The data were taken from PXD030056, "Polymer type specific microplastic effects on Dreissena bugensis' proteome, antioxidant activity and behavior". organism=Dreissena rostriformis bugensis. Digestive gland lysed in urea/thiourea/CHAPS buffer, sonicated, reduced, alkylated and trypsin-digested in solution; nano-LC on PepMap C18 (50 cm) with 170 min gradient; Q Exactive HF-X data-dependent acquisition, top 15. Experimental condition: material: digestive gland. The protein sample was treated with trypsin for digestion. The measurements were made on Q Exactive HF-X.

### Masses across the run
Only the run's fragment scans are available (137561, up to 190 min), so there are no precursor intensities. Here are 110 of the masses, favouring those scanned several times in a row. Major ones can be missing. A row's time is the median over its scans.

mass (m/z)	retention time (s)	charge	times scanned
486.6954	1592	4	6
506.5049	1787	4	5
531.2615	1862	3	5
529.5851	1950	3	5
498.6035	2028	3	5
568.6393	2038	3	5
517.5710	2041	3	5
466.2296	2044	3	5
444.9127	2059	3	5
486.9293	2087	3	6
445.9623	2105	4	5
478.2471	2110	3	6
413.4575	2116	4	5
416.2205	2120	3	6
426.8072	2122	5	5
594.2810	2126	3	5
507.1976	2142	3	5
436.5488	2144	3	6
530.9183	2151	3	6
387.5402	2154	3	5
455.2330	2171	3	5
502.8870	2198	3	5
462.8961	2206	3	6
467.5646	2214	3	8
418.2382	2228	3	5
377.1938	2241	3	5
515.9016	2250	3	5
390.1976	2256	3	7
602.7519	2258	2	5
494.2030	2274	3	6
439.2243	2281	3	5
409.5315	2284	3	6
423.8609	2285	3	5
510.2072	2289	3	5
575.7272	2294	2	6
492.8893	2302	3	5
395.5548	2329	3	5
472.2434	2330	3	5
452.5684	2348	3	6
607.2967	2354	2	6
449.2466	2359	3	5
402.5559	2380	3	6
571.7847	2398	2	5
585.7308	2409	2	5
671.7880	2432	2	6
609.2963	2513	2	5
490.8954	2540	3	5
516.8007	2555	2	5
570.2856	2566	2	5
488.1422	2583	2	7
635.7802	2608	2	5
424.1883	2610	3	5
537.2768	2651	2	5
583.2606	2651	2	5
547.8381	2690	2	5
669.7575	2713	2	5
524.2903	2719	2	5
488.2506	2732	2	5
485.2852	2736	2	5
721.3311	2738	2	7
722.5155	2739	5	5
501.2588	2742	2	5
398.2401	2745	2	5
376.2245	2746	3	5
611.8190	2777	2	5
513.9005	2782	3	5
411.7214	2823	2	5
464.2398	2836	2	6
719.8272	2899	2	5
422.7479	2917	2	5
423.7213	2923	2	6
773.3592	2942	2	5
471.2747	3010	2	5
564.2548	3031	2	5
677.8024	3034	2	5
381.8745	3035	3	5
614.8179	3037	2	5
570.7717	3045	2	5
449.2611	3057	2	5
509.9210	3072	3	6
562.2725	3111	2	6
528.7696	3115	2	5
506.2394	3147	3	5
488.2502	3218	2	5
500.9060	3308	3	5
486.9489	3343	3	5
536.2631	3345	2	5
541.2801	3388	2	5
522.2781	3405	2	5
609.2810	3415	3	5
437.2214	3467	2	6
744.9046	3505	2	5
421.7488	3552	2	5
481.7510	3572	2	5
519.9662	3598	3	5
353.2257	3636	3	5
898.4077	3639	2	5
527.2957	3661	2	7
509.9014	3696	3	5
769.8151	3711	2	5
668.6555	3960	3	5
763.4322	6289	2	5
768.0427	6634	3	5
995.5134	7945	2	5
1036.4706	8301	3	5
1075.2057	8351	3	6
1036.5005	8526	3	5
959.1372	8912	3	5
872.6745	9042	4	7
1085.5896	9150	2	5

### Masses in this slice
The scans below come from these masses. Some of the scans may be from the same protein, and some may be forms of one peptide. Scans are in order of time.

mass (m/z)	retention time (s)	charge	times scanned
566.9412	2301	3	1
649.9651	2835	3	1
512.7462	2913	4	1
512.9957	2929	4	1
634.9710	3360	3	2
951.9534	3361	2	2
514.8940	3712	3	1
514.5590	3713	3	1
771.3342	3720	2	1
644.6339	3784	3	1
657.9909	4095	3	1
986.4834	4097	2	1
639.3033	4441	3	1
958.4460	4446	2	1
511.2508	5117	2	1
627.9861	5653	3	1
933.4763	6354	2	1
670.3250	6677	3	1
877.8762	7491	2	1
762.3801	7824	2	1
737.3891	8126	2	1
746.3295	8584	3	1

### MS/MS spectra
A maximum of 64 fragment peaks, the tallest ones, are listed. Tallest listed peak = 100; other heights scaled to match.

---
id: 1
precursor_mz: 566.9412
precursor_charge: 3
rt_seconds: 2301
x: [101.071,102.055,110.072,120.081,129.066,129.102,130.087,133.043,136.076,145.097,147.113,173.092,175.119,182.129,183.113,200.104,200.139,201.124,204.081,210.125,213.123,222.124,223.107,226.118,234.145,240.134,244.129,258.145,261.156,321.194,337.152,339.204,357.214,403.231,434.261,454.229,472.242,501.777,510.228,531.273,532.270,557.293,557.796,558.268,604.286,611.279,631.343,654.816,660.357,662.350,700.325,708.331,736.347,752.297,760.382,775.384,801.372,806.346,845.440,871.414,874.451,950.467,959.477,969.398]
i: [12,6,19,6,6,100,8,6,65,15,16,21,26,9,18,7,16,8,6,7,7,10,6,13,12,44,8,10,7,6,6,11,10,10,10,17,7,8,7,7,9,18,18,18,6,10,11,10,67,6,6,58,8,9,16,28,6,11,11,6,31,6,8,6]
What each peak is:
a1 101.07
E immonium 102.06
Y immonium 136.08
y1 175.12
a2 200.14
b2-H2O 210.13
y4 510.23
y10++ 604.29
y5 611.28
y11++ 654.82
y6 708.33
y12++ 736.35
y8 950.47
Rank 1: QVYTEQNKPTGYDR [99%]
From: Dolichyl-diphosphooligosaccharide--protein glycosyltransferase subunit STT3A (DPMN_022692, A0A9D4NMX3, Dreissena polymorpha)

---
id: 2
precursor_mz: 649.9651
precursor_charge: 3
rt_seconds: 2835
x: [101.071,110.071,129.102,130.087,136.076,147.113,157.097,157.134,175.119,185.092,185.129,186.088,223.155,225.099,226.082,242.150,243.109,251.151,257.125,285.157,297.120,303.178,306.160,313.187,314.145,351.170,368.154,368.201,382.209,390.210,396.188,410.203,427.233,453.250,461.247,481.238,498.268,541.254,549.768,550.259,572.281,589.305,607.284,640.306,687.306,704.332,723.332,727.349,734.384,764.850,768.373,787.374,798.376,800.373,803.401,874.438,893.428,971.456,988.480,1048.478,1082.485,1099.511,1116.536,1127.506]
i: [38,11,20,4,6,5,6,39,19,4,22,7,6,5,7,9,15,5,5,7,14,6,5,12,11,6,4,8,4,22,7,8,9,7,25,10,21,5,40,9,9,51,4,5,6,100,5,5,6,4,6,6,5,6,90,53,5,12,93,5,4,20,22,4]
What each peak is:
Q immonium 101.07
a2 129.10
Y immonium 136.08
b2 157.10
y1 175.12
b3 285.16
y12++ 723.33
y5 727.35
y6-CH4SO 734.38
y6 798.38
Rank 1: VGQAM(ox)SSTEDKAYEIM(ox)R [90%]
From: Dolichyl-diphosphooligosaccharide--protein glycosyltransferase subunit STT3A (DPMN_022692, A0A9D4NMX3, Dreissena polymorpha)
Likely also present: ALQNAVDQASQR [z=2] - b2 185.13, y2 303.18, b3 313.19, y3 390.21, b4 427.23, y4 461.25, b5 498.27, y5 589.31, y6 704.33, y7 803.40, y8 874.44, y9 988.48, y10 1116.54

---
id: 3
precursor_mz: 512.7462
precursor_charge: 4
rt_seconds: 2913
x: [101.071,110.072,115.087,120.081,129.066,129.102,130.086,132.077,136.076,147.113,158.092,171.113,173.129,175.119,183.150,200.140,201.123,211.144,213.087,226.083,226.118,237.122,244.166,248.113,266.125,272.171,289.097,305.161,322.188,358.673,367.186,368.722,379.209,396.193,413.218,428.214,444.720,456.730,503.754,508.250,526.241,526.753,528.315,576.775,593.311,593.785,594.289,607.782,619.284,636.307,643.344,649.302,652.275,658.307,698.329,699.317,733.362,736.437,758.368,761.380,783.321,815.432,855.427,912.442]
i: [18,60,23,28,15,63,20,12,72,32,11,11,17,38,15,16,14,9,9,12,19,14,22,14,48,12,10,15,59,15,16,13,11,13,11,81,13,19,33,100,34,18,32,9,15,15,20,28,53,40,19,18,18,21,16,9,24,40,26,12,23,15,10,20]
What each peak is:
a2 101.07
H immonium 110.07
F immonium 120.08
b2 129.07
Y immonium 136.08
y1-NH3 158.09
y1 175.12
y3++ 226.12
b3-H2O 248.11
b3 266.13
y2-NH3 305.16
y2 322.19
y6-NH3++ 358.67
y6++ 367.19
b4 379.21
b8++ 444.72
y4 508.25
b10++ 607.78
y5-NH3 619.28
y5 636.31
b11-H2O++ 649.30
b11++ 658.31
y6 733.36
Rank 1: GAHIKEHDYYTPQGEFR [99%]
From: Dolichyl-diphosphooligosaccharide--protein glycosyltransferase subunit STT3A (DPMN_022692, A0A9D4NMX3, Dreissena polymorpha)

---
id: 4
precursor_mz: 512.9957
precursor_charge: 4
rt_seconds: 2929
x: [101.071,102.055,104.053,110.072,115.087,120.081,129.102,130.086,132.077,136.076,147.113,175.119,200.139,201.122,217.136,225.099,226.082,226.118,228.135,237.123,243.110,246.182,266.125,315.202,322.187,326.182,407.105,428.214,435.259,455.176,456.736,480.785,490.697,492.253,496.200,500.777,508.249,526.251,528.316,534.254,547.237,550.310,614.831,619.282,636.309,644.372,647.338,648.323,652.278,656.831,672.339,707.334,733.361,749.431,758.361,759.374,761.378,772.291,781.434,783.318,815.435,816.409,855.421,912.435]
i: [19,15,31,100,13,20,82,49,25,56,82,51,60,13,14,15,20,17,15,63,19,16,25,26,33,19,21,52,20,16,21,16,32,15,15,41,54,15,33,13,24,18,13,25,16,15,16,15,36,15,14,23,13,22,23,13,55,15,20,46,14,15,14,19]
What each peak is:
a2 101.07
E immonium 102.06
H immonium 110.07
F immonium 120.08
Y immonium 136.08
y1 175.12
y3++ 226.12
b3 266.13
y2 322.19
y4 508.25
b9++ 526.25
y5-NH3 619.28
y5 636.31
y6 733.36
Rank 1: GAHIKEHDYYTPQGEFR picked at isotope +1 [99%]
From: Dolichyl-diphosphooligosaccharide--protein glycosyltransferase subunit STT3A (DPMN_022692, A0A9D4NMX3, Dreissena polymorpha)

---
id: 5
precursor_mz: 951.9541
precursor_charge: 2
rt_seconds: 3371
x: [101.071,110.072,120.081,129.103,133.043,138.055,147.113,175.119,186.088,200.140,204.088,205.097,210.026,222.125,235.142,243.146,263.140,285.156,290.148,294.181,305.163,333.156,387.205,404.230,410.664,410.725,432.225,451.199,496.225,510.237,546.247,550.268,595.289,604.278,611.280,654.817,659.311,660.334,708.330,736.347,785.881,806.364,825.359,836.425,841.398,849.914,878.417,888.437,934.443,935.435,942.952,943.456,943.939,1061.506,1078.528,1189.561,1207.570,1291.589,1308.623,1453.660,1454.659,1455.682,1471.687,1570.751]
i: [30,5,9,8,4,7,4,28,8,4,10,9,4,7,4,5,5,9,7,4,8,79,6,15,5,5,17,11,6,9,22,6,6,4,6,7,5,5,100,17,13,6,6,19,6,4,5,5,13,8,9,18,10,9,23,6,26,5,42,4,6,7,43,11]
Relative to scan 1, this peptide measures about 204.09 Da heavier. Recurring here: scan 1's y1, y4, y5, y6, y11++ and y12++.
What each peak is:
Q immonium 101.07
F immonium 120.08
y1 175.12
internal-GQ 186.09
b2 205.10
internal-VY-CO 235.14
internal-NK 243.15
internal-VY 263.14
internal-GQV 285.16
y2 290.15
a3 305.16
b3 333.16
a4 404.23
b4 432.23
y4 510.24
b5 595.29
y5 611.28
y11++ 654.82
y6 708.33
y12++ 736.35
y13++ 785.88
y7 836.43
y14-NH3++ 841.40
y14++ 849.91
y15++ 878.42
b8-H2O 935.44
precursor-H2O++ 942.95
precursor-NH3++ 943.46
y9-NH3 1061.51
y9 1078.53
y10-H2O 1189.56
y10 1207.57
y11-NH3 1291.59
y11 1308.62
y12-H2O 1453.66
y12-NH3 1454.66
y12 1471.69
y13 1570.75
Rank 1: FGQVYTEQNKPTGYDR [99%]
From: Dolichyl-diphosphooligosaccharide--protein glycosyltransferase subunit STT3A (DPMN_022692, A0A9D4NMX3, Dreissena polymorpha)

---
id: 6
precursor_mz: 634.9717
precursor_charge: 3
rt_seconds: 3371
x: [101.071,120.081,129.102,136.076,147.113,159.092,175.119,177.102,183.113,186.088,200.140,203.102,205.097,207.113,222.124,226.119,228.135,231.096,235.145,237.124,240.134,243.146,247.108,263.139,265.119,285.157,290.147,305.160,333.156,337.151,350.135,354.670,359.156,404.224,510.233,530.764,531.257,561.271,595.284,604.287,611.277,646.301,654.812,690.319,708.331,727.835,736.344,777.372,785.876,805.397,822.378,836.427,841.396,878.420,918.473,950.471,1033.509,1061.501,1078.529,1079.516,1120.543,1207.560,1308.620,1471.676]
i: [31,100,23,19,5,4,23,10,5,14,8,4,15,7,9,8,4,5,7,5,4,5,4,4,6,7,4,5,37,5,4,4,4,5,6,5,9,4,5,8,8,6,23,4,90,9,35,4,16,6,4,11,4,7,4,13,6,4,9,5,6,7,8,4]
The same neutral mass as scan 5, in a different charge state and at about the same time. Shared peaks include scan 5's y9, y10, y11, y11++, y12, y12++, y13++ and y15++.
What each peak is:
Q immonium 101.07
F immonium 120.08
Y immonium 136.08
y1 175.12
a2 177.10
internal-GQ 186.09
internal-QV-CO 200.14
internal-TE-CO 203.10
b2 205.10
internal-QV 228.14
internal-TE 231.10
internal-VY-CO 235.15
internal-YT-CO 237.12
internal-NK 243.15
y4-NH3++ 247.11
internal-VY 263.14
internal-YT 265.12
internal-GQV 285.16
y2 290.15
a3 305.16
b3 333.16
y6++ 354.67
internal-TEQ 359.16
y4 510.23
y9-H2O++ 530.76
y9-NH3++ 531.26
b5 595.28
y10++ 604.29
y5 611.28
y11-NH3++ 646.30
y11++ 654.81
y6-H2O 690.32
y6 708.33
y12-NH3++ 727.84
y12++ 736.34
y13-NH3++ 777.37
y13++ 785.88
y7 836.43
y14-NH3++ 841.40
y15++ 878.42
y8 950.47
y9-NH3 1061.50
y9 1078.53
y10 1207.56
y11 1308.62
y12 1471.68
Rank 1: FGQVYTEQNKPTGYDR [99%]
From: Dolichyl-diphosphooligosaccharide--protein glycosyltransferase subunit STT3A (DPMN_022692, A0A9D4NMX3, Dreissena polymorpha)

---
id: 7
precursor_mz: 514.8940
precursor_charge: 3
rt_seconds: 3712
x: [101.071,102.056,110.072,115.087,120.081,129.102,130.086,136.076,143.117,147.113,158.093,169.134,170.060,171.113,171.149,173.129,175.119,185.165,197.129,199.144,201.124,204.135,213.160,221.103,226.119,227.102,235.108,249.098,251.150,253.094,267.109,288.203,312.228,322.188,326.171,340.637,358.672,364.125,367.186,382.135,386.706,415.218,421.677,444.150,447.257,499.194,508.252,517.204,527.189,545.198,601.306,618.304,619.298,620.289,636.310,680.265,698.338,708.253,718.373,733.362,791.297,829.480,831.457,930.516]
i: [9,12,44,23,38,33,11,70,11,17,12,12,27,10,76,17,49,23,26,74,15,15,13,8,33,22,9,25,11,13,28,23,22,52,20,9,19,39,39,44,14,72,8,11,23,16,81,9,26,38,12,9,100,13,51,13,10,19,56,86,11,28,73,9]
What each peak is:
Q immonium 101.07
a1 102.06
H immonium 110.07
F immonium 120.08
Y immonium 136.08
y1-NH3 158.09
y1 175.12
y3++ 226.12
b2-H2O 249.10
internal-HD 253.09
b2 267.11
y2 322.19
y6-NH3++ 358.67
b3-H2O 364.13
y6++ 367.19
b3 382.14
y4 508.25
a4 517.20
b4-H2O 527.19
b4 545.20
y5-H2O 618.30
y5 636.31
y6 733.36
b6-H2O 791.30
Rank 1: EHDYYTPQGEFR picked at isotope +1 [99%]
From: Dolichyl-diphosphooligosaccharide--protein glycosyltransferase subunit STT3A (DPMN_022692, A0A9D4NMX3, Dreissena polymorpha)

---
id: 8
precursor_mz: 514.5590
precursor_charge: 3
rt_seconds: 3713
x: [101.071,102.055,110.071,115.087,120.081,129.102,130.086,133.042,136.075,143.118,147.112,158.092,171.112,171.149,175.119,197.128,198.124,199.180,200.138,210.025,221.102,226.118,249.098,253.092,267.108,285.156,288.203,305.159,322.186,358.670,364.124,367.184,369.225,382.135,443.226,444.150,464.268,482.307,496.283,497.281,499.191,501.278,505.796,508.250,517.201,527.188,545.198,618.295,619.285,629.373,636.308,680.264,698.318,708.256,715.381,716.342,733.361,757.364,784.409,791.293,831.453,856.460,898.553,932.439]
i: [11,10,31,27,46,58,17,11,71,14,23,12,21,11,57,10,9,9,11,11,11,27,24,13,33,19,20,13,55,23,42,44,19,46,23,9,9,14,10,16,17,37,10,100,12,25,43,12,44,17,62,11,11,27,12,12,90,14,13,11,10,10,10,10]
Compared with scan 3, this peptide measures about 506.30 Da lighter. Shared peaks include that scan's y1, y2, y3++, y4, y5, y6 and y6++.
What each peak is:
Q immonium 101.07
a1 102.06
H immonium 110.07
F immonium 120.08
Y immonium 136.08
y1-NH3 158.09
y1 175.12
y3++ 226.12
b2-H2O 249.10
internal-HD 253.09
b2 267.11
y2-NH3 305.16
y2 322.19
y6-NH3++ 358.67
b3-H2O 364.12
y6++ 367.18
b3 382.14
y4 508.25
a4 517.20
b4-H2O 527.19
b4 545.20
y5-H2O 618.30
y5-NH3 619.29
y5 636.31
a5 680.26
b5 708.26
y6 733.36
b6-H2O 791.29
Rank 1: EHDYYTPQGEFR [99%]
From: Dolichyl-diphosphooligosaccharide--protein glycosyltransferase subunit STT3A (DPMN_022692, A0A9D4NMX3, Dreissena polymorpha)

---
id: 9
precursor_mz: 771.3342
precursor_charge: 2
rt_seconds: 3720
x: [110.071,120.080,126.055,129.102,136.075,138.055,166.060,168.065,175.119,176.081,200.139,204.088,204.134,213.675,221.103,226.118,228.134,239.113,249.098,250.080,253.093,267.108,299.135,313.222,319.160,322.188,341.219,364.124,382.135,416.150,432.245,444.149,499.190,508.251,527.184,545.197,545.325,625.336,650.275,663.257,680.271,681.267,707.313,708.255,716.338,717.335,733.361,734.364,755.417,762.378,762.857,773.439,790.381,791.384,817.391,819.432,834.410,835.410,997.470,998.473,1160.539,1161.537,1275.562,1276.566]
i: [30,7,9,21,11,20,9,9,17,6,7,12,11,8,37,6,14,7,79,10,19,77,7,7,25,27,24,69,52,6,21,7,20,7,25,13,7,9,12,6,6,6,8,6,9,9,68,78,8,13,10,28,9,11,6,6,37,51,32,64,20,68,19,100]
Same neutral mass as scan 8, at another charge and at about the same time. Recurring here: that scan's b2, b3, b4, b5, y1, y2, y4 and y6.
What each peak is:
H immonium 110.07
F immonium 120.08
Y immonium 136.08
y1 175.12
internal-PQ 226.12
a2 239.11
b2-H2O 249.10
internal-HD 253.09
b2 267.11
y2 322.19
b3-H2O 364.12
b3 382.14
y4 508.25
b4-H2O 527.18
b4 545.20
a5 680.27
b5 708.26
y6-NH3 716.34
y6 733.36
y7 834.41
y8 997.47
y9 1160.54
y10 1275.56
Rank 1: EHDYYTPQGEFR [99%]
From: Dolichyl-diphosphooligosaccharide--protein glycosyltransferase subunit STT3A (DPMN_022692, A0A9D4NMX3, Dreissena polymorpha)

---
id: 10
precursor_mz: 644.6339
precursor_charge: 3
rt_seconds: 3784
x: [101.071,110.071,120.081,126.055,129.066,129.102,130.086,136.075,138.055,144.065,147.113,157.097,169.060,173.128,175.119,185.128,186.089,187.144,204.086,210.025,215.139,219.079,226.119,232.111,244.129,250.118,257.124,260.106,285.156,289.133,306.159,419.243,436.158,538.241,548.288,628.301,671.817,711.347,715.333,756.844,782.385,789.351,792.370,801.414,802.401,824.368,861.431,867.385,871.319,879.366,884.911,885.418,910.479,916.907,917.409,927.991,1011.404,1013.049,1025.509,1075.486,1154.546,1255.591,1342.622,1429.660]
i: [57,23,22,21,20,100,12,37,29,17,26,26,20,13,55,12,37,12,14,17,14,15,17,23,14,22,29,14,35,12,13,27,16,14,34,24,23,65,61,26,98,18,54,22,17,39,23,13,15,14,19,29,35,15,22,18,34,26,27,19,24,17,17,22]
Compared with scan 2, the neutral mass is about 15.99 Da lighter. Recurring here: that scan's b2, b3 and y1. Moved by the same mass, divided by the ion's charge: that scan's y5 to 711.35, y6 to 782.39, y12++ to 715.33.
What each peak is:
Q immonium 101.07
a2 129.10
Y immonium 136.08
b2 157.10
y1 175.12
internal-AM(ox) 219.08
internal-DK 244.13
internal-GQA 257.12
b3 285.16
y2-NH3 289.13
y2 306.16
y3 419.24
y4 548.29
y10++ 628.30
y11++ 671.82
y5 711.35
y12++ 715.33
y6 782.39
y14-CH4SO++ 792.37
y14++ 824.37
y16-CH4SO++ 884.91
y16-CH4SO++ iso1 885.42
y7 910.48
y16++ 916.91
y16++ iso1 917.41
y8 1025.51
y9 1154.55
y10 1255.59
y11 1342.62
y12 1429.66
Rank 1: VGQAM(ox)SSTEDKAYEIMR [99%]
From: Dolichyl-diphosphooligosaccharide--protein glycosyltransferase subunit STT3A (DPMN_022692, A0A9D4NMX3, Dreissena polymorpha)

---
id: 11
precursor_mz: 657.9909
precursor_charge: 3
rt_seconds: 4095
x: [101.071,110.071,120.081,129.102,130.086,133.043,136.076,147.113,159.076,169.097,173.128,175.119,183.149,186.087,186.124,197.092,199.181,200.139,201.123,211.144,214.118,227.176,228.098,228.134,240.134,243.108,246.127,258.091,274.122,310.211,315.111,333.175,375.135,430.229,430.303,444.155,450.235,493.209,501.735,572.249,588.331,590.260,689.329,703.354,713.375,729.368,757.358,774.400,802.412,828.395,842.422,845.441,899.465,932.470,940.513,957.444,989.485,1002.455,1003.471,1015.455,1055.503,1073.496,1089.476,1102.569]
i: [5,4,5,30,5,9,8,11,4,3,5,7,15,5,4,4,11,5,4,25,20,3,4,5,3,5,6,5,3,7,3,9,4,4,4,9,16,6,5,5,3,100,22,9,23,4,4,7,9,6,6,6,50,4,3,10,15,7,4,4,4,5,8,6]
What each peak is:
Q immonium 101.07
y1-H2O 129.10
y1-NH3 130.09
C(cam) immonium 133.04
y1 147.11
internal-AP 169.10
internal-PL-CO 183.15
internal-GQ 186.09
internal-PL 211.14
internal-LGG 228.13
internal-GGQ 243.11
internal-C(cam)L-CO 246.13
internal-PC(cam) 258.09
internal-C(cam)L 274.12
internal-PLV 310.21
internal-PC(cam)G 315.11
y3 333.18
internal-DVC(cam) 375.14
b4 430.23
internal-PC(cam)GE 444.16
y8++ 450.24
y4 493.21
b10++ 501.74
b5-H2O 572.25
b5 590.26
y6 689.33
b6 703.35
y7 802.41
y8 899.47
b10 1002.46
b11-H2O 1055.50
b11 1073.50
Rank 1: SKDVC(cam)LGGQGAPLVPC(cam)GEK [99%]
From: Anhydro-N-acetylmuramic acid kinase (DPMN_108601, A0A9D4K8U5, Dreissena polymorpha)

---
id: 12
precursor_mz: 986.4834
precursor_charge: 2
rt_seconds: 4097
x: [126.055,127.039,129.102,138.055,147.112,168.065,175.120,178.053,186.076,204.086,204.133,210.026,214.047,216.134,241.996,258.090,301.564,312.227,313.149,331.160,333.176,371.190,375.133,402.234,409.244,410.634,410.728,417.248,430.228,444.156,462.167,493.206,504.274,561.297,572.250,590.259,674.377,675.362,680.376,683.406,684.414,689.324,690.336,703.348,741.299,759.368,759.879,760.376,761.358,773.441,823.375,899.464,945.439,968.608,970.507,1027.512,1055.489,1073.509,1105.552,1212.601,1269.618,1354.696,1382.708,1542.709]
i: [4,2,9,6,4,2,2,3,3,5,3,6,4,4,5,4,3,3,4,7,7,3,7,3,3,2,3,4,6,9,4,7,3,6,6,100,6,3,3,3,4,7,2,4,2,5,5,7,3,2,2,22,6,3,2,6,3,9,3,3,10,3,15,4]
The same neutral mass as scan 11, in a different charge state and at about the same time. The peaks in common include scan 11's b5, b6, b11, y1, y3, y4, y6 and y8.
What each peak is:
y1-H2O 129.10
y1 147.11
b2 216.13
internal-PC(cam) 258.09
b3-H2O 313.15
b3 331.16
y3 333.18
internal-DVC(cam) 375.13
a4 402.23
b4 430.23
internal-PC(cam)GE 444.16
y4 493.21
b5-H2O 572.25
b5 590.26
y6 689.32
b6 703.35
b7 760.38
y8 899.46
b9 945.44
y9 970.51
y10 1027.51
b11-H2O 1055.49
b11 1073.51
y12 1212.60
y13 1269.62
b14 1382.71
Rank 1: SKDVC(cam)LGGQGAPLVPC(cam)GEK [99%]
From: Anhydro-N-acetylmuramic acid kinase (DPMN_108601, A0A9D4K8U5, Dreissena polymorpha)

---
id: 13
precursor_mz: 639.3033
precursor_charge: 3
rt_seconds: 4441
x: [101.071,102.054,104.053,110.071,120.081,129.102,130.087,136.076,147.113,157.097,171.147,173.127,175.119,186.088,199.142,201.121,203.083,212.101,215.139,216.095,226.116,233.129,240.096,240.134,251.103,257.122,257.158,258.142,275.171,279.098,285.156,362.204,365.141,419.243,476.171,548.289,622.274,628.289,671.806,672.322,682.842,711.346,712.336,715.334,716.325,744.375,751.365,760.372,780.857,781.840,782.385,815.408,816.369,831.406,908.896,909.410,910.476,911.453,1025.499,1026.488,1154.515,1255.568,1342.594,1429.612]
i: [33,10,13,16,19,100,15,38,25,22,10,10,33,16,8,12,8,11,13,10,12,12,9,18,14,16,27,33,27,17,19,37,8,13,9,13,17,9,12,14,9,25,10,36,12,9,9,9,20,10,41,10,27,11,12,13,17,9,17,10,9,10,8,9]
Relative to scan 10, the neutral mass is about 15.99 Da lighter. Shared peaks include scan 10's y3, y4, y5, y6, y7, y8, y11++ and y12++. Shifted by that mass, divided by the ion's charge: that scan's y14++ to 816.37, y16++ to 908.90.
What each peak is:
Q immonium 101.07
E immonium 102.05
M immonium 104.05
a2 129.10
Y immonium 136.08
b2 157.10
y1 175.12
internal-GQ 186.09
internal-AM 203.08
internal-GQA 257.12
a3 257.16
b3 285.16
y3 419.24
y4 548.29
y11++ 671.81
y5 711.35
y12++ 715.33
y13++ 780.86
y6 782.39
y14++ 816.37
y16++ 908.90
y7 910.48
y8 1025.50
Rank 1: VGQAMSSTEDKAYEIMR [99%]
From: Dolichyl-diphosphooligosaccharide--protein glycosyltransferase subunit STT3A (DPMN_022692, A0A9D4NMX3, Dreissena polymorpha)

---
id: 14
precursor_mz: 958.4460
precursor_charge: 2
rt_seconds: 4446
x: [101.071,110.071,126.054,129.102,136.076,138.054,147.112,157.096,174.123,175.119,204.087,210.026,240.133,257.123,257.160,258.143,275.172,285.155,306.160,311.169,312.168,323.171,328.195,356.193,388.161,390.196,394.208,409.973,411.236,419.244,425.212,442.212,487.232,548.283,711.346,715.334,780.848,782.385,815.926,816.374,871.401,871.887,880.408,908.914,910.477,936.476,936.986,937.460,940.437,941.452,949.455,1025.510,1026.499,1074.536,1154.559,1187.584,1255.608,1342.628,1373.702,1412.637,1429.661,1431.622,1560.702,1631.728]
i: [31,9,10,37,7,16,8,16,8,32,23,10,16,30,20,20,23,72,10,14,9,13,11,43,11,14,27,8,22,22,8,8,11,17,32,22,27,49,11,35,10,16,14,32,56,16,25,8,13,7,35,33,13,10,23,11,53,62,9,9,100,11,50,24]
The same neutral mass as scan 13, at another charge and at about the same time. The peaks in common include that scan's y5, y6, y7, y8, y12++, y13++, y14++ and y16++.
What each peak is:
Q immonium 101.07
a2 129.10
Y immonium 136.08
b2 157.10
y1 175.12
internal-GQA 257.12
a3 257.16
b3 285.16
y2 306.16
a4 328.20
b4 356.19
y3 419.24
b5 487.23
y4 548.28
y5 711.35
y12++ 715.33
y13++ 780.85
y6 782.39
y14++ 816.37
b16++ 871.40
y15-NH3++ 871.89
y15++ 880.41
y16++ 908.91
y7 910.48
y8 1025.51
y9 1154.56
y10 1255.61
y11 1342.63
y12-NH3 1412.64
y12 1429.66
y13 1560.70
y14 1631.73
Rank 1: VGQAMSSTEDKAYEIMR [99%]
From: Dolichyl-diphosphooligosaccharide--protein glycosyltransferase subunit STT3A (DPMN_022692, A0A9D4NMX3, Dreissena polymorpha)

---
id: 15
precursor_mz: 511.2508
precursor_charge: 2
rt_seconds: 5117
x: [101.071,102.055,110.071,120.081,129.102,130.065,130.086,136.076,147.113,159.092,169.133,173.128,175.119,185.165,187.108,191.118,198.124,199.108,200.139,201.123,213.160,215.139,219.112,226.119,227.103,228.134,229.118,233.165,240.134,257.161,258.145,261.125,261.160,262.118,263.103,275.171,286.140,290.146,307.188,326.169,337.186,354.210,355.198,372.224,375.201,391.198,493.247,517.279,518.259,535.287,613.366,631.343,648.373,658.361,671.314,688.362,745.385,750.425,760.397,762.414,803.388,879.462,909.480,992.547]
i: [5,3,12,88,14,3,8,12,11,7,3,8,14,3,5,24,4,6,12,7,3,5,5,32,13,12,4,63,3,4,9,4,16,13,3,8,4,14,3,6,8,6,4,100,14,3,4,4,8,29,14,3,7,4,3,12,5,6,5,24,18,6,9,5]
What each peak is:
F immonium 120.08
y1 175.12
a2 191.12
b2 219.11
internal-DGL 286.14
y2 290.15
y4 518.26
y5 631.34
y6 688.36
y7 803.39
Rank 1: AFDGLIDDR [90%]
From: COMM domain-containing protein 3 (DPMN_062474, A0A9D4C9Y1, Dreissena polymorpha)
Likely also present: LFNIYPQK [z=2] - y1 147.11, b2 261.16, y2 275.17, y3 372.22, b3 375.20, y4 535.29, y5 648.37, y6 762.41, y7 909.48

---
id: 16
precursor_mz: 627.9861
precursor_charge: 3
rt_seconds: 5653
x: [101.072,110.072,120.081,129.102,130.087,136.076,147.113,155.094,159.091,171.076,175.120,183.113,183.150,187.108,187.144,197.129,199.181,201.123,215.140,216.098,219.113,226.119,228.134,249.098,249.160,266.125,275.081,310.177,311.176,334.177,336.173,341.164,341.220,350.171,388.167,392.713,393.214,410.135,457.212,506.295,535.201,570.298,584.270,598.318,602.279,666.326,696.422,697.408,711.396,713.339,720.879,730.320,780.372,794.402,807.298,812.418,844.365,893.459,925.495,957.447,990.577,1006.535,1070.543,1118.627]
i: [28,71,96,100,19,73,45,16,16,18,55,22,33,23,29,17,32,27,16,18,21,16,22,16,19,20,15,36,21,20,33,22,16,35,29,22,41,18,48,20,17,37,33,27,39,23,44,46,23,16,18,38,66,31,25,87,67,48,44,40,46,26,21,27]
What each peak is:
y1-H2O 129.10
y1-NH3 130.09
Y immonium 136.08
y1 147.11
a2 187.11
y2 310.18
b7-H2O++ 341.16
internal-LLN 341.22
b7++ 350.17
internal-LNC(cam) 388.17
y3-CH4SO 393.21
y3 457.21
y4-CH4SO 506.30
internal-NC(cam)LM(ox) 535.20
y4 570.30
b6-H2O 584.27
b6 602.28
y5-CH4SO 666.33
y5 730.32
y6-CH4SO 780.37
b8-H2O 794.40
b8 812.42
y6 844.37
y7-CH4SO 893.46
b9 925.50
y7 957.45
y8-CH4SO 1006.54
y8 1070.54
Rank 1: VDKDGSPILLNC(cam)LM(ox)YK [99%]
From: Dolichyl-diphosphooligosaccharide--protein glycosyltransferase subunit STT3A (DPMN_022692, A0A9D4NMX3, Dreissena polymorpha)

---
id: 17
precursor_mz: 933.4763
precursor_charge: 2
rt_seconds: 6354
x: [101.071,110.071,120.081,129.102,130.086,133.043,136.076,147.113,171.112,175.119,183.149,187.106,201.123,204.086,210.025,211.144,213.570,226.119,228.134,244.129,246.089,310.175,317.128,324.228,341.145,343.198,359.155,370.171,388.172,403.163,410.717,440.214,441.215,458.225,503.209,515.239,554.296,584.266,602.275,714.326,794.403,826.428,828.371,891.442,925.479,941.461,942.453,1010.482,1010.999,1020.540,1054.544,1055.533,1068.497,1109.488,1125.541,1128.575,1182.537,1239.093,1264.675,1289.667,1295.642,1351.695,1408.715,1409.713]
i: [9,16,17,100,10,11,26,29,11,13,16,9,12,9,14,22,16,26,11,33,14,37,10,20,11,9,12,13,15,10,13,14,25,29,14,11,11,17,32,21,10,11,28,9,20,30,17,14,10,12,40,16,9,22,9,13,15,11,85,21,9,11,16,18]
Against scan 16, this peptide measures about 16.00 Da lighter. The peaks in common include scan 16's b6, y1 and y2. Shifted by that mass: scan 16's y3 to 441.22, y4 to 554.30, y5 to 714.33, y6 to 828.37, y7 to 941.46.
What each peak is:
y1-H2O 129.10
y1-NH3 130.09
C(cam) immonium 133.04
Y immonium 136.08
y1 147.11
internal-PI-CO 183.15
a2 187.11
internal-PI 211.14
internal-LN 228.13
internal-DK 244.13
y2 310.18
internal-PIL 324.23
b3 343.20
internal-DKD 359.16
b4-H2O 440.21
y3 441.22
b4 458.23
b5 515.24
y4 554.30
b6-H2O 584.27
b6 602.28
y5 714.33
b8-H2O 794.40
y14++ 826.43
y6 828.37
y7 941.46
y8 1054.54
y10 1264.68
b12-NH3 1295.64
y11 1351.70
y12 1408.72
y12 iso1 1409.71
Rank 1: VDKDGSPILLNC(cam)LMYK [99%]
From: Dolichyl-diphosphooligosaccharide--protein glycosyltransferase subunit STT3A (DPMN_022692, A0A9D4NMX3, Dreissena polymorpha)

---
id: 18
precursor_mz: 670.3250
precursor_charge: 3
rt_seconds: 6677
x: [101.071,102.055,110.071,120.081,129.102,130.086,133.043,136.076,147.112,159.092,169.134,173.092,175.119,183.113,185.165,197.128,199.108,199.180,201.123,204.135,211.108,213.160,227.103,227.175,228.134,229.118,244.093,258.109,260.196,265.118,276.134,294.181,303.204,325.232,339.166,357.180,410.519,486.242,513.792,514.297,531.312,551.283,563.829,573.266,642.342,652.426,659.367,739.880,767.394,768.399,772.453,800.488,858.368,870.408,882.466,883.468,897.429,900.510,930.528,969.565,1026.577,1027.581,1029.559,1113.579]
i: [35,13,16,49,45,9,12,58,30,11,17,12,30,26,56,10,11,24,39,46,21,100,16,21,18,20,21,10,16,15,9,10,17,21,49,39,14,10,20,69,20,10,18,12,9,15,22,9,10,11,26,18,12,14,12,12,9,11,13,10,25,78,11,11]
What each peak is:
Q immonium 101.07
a1 102.06
F immonium 120.08
y1-H2O 129.10
y1-NH3 130.09
C(cam) immonium 133.04
y1 147.11
a2 201.12
y2 204.14
b2-H2O 211.11
b2 229.12
y3 303.20
b3-H2O 339.17
b3 357.18
b4-H2O 486.24
y5 531.31
b5-H2O 573.27
y6-NH3 642.34
y6 659.37
y7 772.45
y8 900.51
y9 1029.56
Rank 1: EVQFSC(cam)TQEQLQDLVGK [99%]
From: COMM domain-containing protein 3 (DPMN_062474, A0A9D4C9Y1, Dreissena polymorpha)

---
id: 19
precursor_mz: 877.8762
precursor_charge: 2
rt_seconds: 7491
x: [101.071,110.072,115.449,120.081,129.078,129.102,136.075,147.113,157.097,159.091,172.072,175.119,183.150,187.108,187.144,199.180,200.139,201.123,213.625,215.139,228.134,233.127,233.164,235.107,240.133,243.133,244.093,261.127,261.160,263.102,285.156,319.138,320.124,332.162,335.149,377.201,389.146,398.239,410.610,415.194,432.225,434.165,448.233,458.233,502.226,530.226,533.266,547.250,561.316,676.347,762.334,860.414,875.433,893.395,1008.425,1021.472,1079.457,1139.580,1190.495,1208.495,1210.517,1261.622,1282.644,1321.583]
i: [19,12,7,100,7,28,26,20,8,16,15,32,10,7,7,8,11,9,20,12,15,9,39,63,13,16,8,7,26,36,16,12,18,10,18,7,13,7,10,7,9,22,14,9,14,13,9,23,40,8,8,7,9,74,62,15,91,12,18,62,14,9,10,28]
What each peak is: none
Rank 1: unassigned

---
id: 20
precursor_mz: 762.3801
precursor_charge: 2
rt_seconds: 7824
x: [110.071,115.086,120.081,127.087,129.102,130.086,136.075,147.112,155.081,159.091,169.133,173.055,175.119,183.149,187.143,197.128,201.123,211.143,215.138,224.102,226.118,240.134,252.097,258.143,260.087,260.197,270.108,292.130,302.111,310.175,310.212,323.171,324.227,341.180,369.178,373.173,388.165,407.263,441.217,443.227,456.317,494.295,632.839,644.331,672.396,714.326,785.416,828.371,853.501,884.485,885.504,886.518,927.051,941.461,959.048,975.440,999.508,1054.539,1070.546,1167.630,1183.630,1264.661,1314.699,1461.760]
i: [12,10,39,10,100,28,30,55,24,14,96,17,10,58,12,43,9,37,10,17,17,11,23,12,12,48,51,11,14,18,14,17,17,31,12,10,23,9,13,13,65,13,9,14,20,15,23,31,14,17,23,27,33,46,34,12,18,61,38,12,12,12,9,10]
Relative to scan 17, this peptide measures about 342.19 Da lighter. Recurring here: scan 17's y1, y2, y3, y5, y6, y7, y8 and y10. Moved by the same mass: that scan's b6 to 260.09 (b3 here).
What each peak is:
y1-H2O 129.10
y1-NH3 130.09
Y immonium 136.08
y1 147.11
b2 173.06
b3 260.09
y2 310.18
internal-PIL 324.23
internal-LNC(cam) 388.17
y3 441.22
y10++ 632.84
y5 714.33
y6 828.37
y7 941.46
y8 1054.54
y9 1167.63
y10 1264.66
Rank 1: DGSPILLNC(cam)LMYK [99%]
From: Dolichyl-diphosphooligosaccharide--protein glycosyltransferase subunit STT3A (DPMN_022692, A0A9D4NMX3, Dreissena polymorpha)
Likely also present: KEDWLTSDKLADVYQSFIK [z=3] - b2 258.14, y2 260.20, b3 373.17, y3 407.26, y4 494.30, y6 785.42, y7 884.49, b8 975.44, y8 999.51, y9 1070.55, y10 1183.63

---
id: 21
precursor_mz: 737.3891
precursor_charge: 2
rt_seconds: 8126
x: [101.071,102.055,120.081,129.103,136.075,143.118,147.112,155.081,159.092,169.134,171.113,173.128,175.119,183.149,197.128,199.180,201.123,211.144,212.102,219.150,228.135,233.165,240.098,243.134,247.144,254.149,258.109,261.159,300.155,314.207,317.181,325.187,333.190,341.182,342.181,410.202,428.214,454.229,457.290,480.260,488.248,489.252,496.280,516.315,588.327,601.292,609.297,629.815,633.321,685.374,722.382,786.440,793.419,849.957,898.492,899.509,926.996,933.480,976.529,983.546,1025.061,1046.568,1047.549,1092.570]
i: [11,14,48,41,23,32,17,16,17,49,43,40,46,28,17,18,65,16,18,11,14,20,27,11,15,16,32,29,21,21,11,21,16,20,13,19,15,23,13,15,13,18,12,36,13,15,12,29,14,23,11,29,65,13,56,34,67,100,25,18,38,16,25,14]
What each peak is: none
Rank 1: no reliable match

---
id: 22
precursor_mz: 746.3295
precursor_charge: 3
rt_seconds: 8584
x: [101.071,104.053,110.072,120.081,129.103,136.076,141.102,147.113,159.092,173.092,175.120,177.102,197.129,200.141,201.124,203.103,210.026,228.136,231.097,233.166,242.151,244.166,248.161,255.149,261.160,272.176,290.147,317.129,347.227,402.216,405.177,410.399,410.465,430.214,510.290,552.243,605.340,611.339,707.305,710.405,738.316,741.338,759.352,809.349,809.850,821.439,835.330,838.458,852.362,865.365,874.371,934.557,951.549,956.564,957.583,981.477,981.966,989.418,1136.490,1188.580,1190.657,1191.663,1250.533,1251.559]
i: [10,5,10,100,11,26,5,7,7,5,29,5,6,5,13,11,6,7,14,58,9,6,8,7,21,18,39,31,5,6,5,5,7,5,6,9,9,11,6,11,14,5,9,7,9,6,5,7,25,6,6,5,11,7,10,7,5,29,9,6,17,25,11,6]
What each peak is:
H immonium 110.07
F immonium 120.08
Y immonium 136.08
W immonium 159.09
y1 175.12
internal-TE-CO 203.10
internal-TE 231.10
a2 233.17
b2 261.16
y2 290.15
y3 405.18
y4 552.24
y10++ 707.31
y5 738.32
b12-H2O++ 741.34
y12++ 809.35
y12++ iso1 809.85
y6-NH3 835.33
y6 852.36
y13-NH3++ 865.37
y7 989.42
y8 1136.49
y9 1250.53
Rank 1: FLTEEGFYNFHNWFDDR [99%]
From: Dolichyl-diphosphooligosaccharide--protein glycosyltransferase subunit STT3A (DPMN_022692, A0A9D4NMX3, Dreissena polymorpha)

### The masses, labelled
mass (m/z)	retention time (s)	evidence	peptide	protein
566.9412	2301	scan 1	QVYTEQNKPTGYDR	Dolichyl-diphosphooligosaccharide--protein glycosyltransferase subunit STT3A (A0A9D4NMX3)
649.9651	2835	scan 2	VGQAM(ox)SSTEDKAYEIM(ox)R	Dolichyl-diphosphooligosaccharide--protein glycosyltransferase subunit STT3A (A0A9D4NMX3)
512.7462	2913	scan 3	GAHIKEHDYYTPQGEFR	Dolichyl-diphosphooligosaccharide--protein glycosyltransferase subunit STT3A (A0A9D4NMX3)
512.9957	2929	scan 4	GAHIKEHDYYTPQGEFR picked at isotope +1	Dolichyl-diphosphooligosaccharide--protein glycosyltransferase subunit STT3A (A0A9D4NMX3)
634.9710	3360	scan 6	FGQVYTEQNKPTGYDR	Dolichyl-diphosphooligosaccharide--protein glycosyltransferase subunit STT3A (A0A9D4NMX3)
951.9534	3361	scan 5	FGQVYTEQNKPTGYDR	Dolichyl-diphosphooligosaccharide--protein glycosyltransferase subunit STT3A (A0A9D4NMX3)
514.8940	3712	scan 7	EHDYYTPQGEFR picked at isotope +1	Dolichyl-diphosphooligosaccharide--protein glycosyltransferase subunit STT3A (A0A9D4NMX3)
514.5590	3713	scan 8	EHDYYTPQGEFR	Dolichyl-diphosphooligosaccharide--protein glycosyltransferase subunit STT3A (A0A9D4NMX3)
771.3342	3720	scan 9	EHDYYTPQGEFR	Dolichyl-diphosphooligosaccharide--protein glycosyltransferase subunit STT3A (A0A9D4NMX3)
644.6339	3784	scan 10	VGQAM(ox)SSTEDKAYEIMR	Dolichyl-diphosphooligosaccharide--protein glycosyltransferase subunit STT3A (A0A9D4NMX3)
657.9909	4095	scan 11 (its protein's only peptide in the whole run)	SKDVC(cam)LGGQGAPLVPC(cam)GEK	Anhydro-N-acetylmuramic acid kinase (A0A9D4K8U5) (rests on one peptide)
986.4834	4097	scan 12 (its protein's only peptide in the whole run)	SKDVC(cam)LGGQGAPLVPC(cam)GEK	Anhydro-N-acetylmuramic acid kinase (A0A9D4K8U5) (rests on one peptide)
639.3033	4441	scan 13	VGQAMSSTEDKAYEIMR	Dolichyl-diphosphooligosaccharide--protein glycosyltransferase subunit STT3A (A0A9D4NMX3)
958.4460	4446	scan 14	VGQAMSSTEDKAYEIMR	Dolichyl-diphosphooligosaccharide--protein glycosyltransferase subunit STT3A (A0A9D4NMX3)
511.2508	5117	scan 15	AFDGLIDDR	COMM domain-containing protein 3 (A0A9D4C9Y1)
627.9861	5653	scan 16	VDKDGSPILLNC(cam)LM(ox)YK	Dolichyl-diphosphooligosaccharide--protein glycosyltransferase subunit STT3A (A0A9D4NMX3)
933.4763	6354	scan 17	VDKDGSPILLNC(cam)LMYK	Dolichyl-diphosphooligosaccharide--protein glycosyltransferase subunit STT3A (A0A9D4NMX3)
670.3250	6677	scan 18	EVQFSC(cam)TQEQLQDLVGK	COMM domain-containing protein 3 (A0A9D4C9Y1)
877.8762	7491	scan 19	unlabelled	-
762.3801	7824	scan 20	DGSPILLNC(cam)LMYK	Dolichyl-diphosphooligosaccharide--protein glycosyltransferase subunit STT3A (A0A9D4NMX3)
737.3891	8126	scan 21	unlabelled	-
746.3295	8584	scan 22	FLTEEGFYNFHNWFDDR	Dolichyl-diphosphooligosaccharide--protein glycosyltransferase subunit STT3A (A0A9D4NMX3)

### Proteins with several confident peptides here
- Scans 1, 2, 3, 4, 5, 6, 7, 8, 9, 10, 13, 14, 16, 17, 20 and 22: 8 peptides of Dolichyl-diphosphooligosaccharide--protein glycosyltransferase subunit STT3A (DPMN_022692, A0A9D4NMX3, Dreissena polymorpha). These scans cover residues 66-82, 562-578, 616-648 and 654-669 of its 818 residues.
- Scans 15 and 18: 2 peptides of COMM domain-containing protein 3 (DPMN_062474, A0A9D4C9Y1, Dreissena polymorpha). These scans cover residues 32-40 and 165-181 of its 195 residues.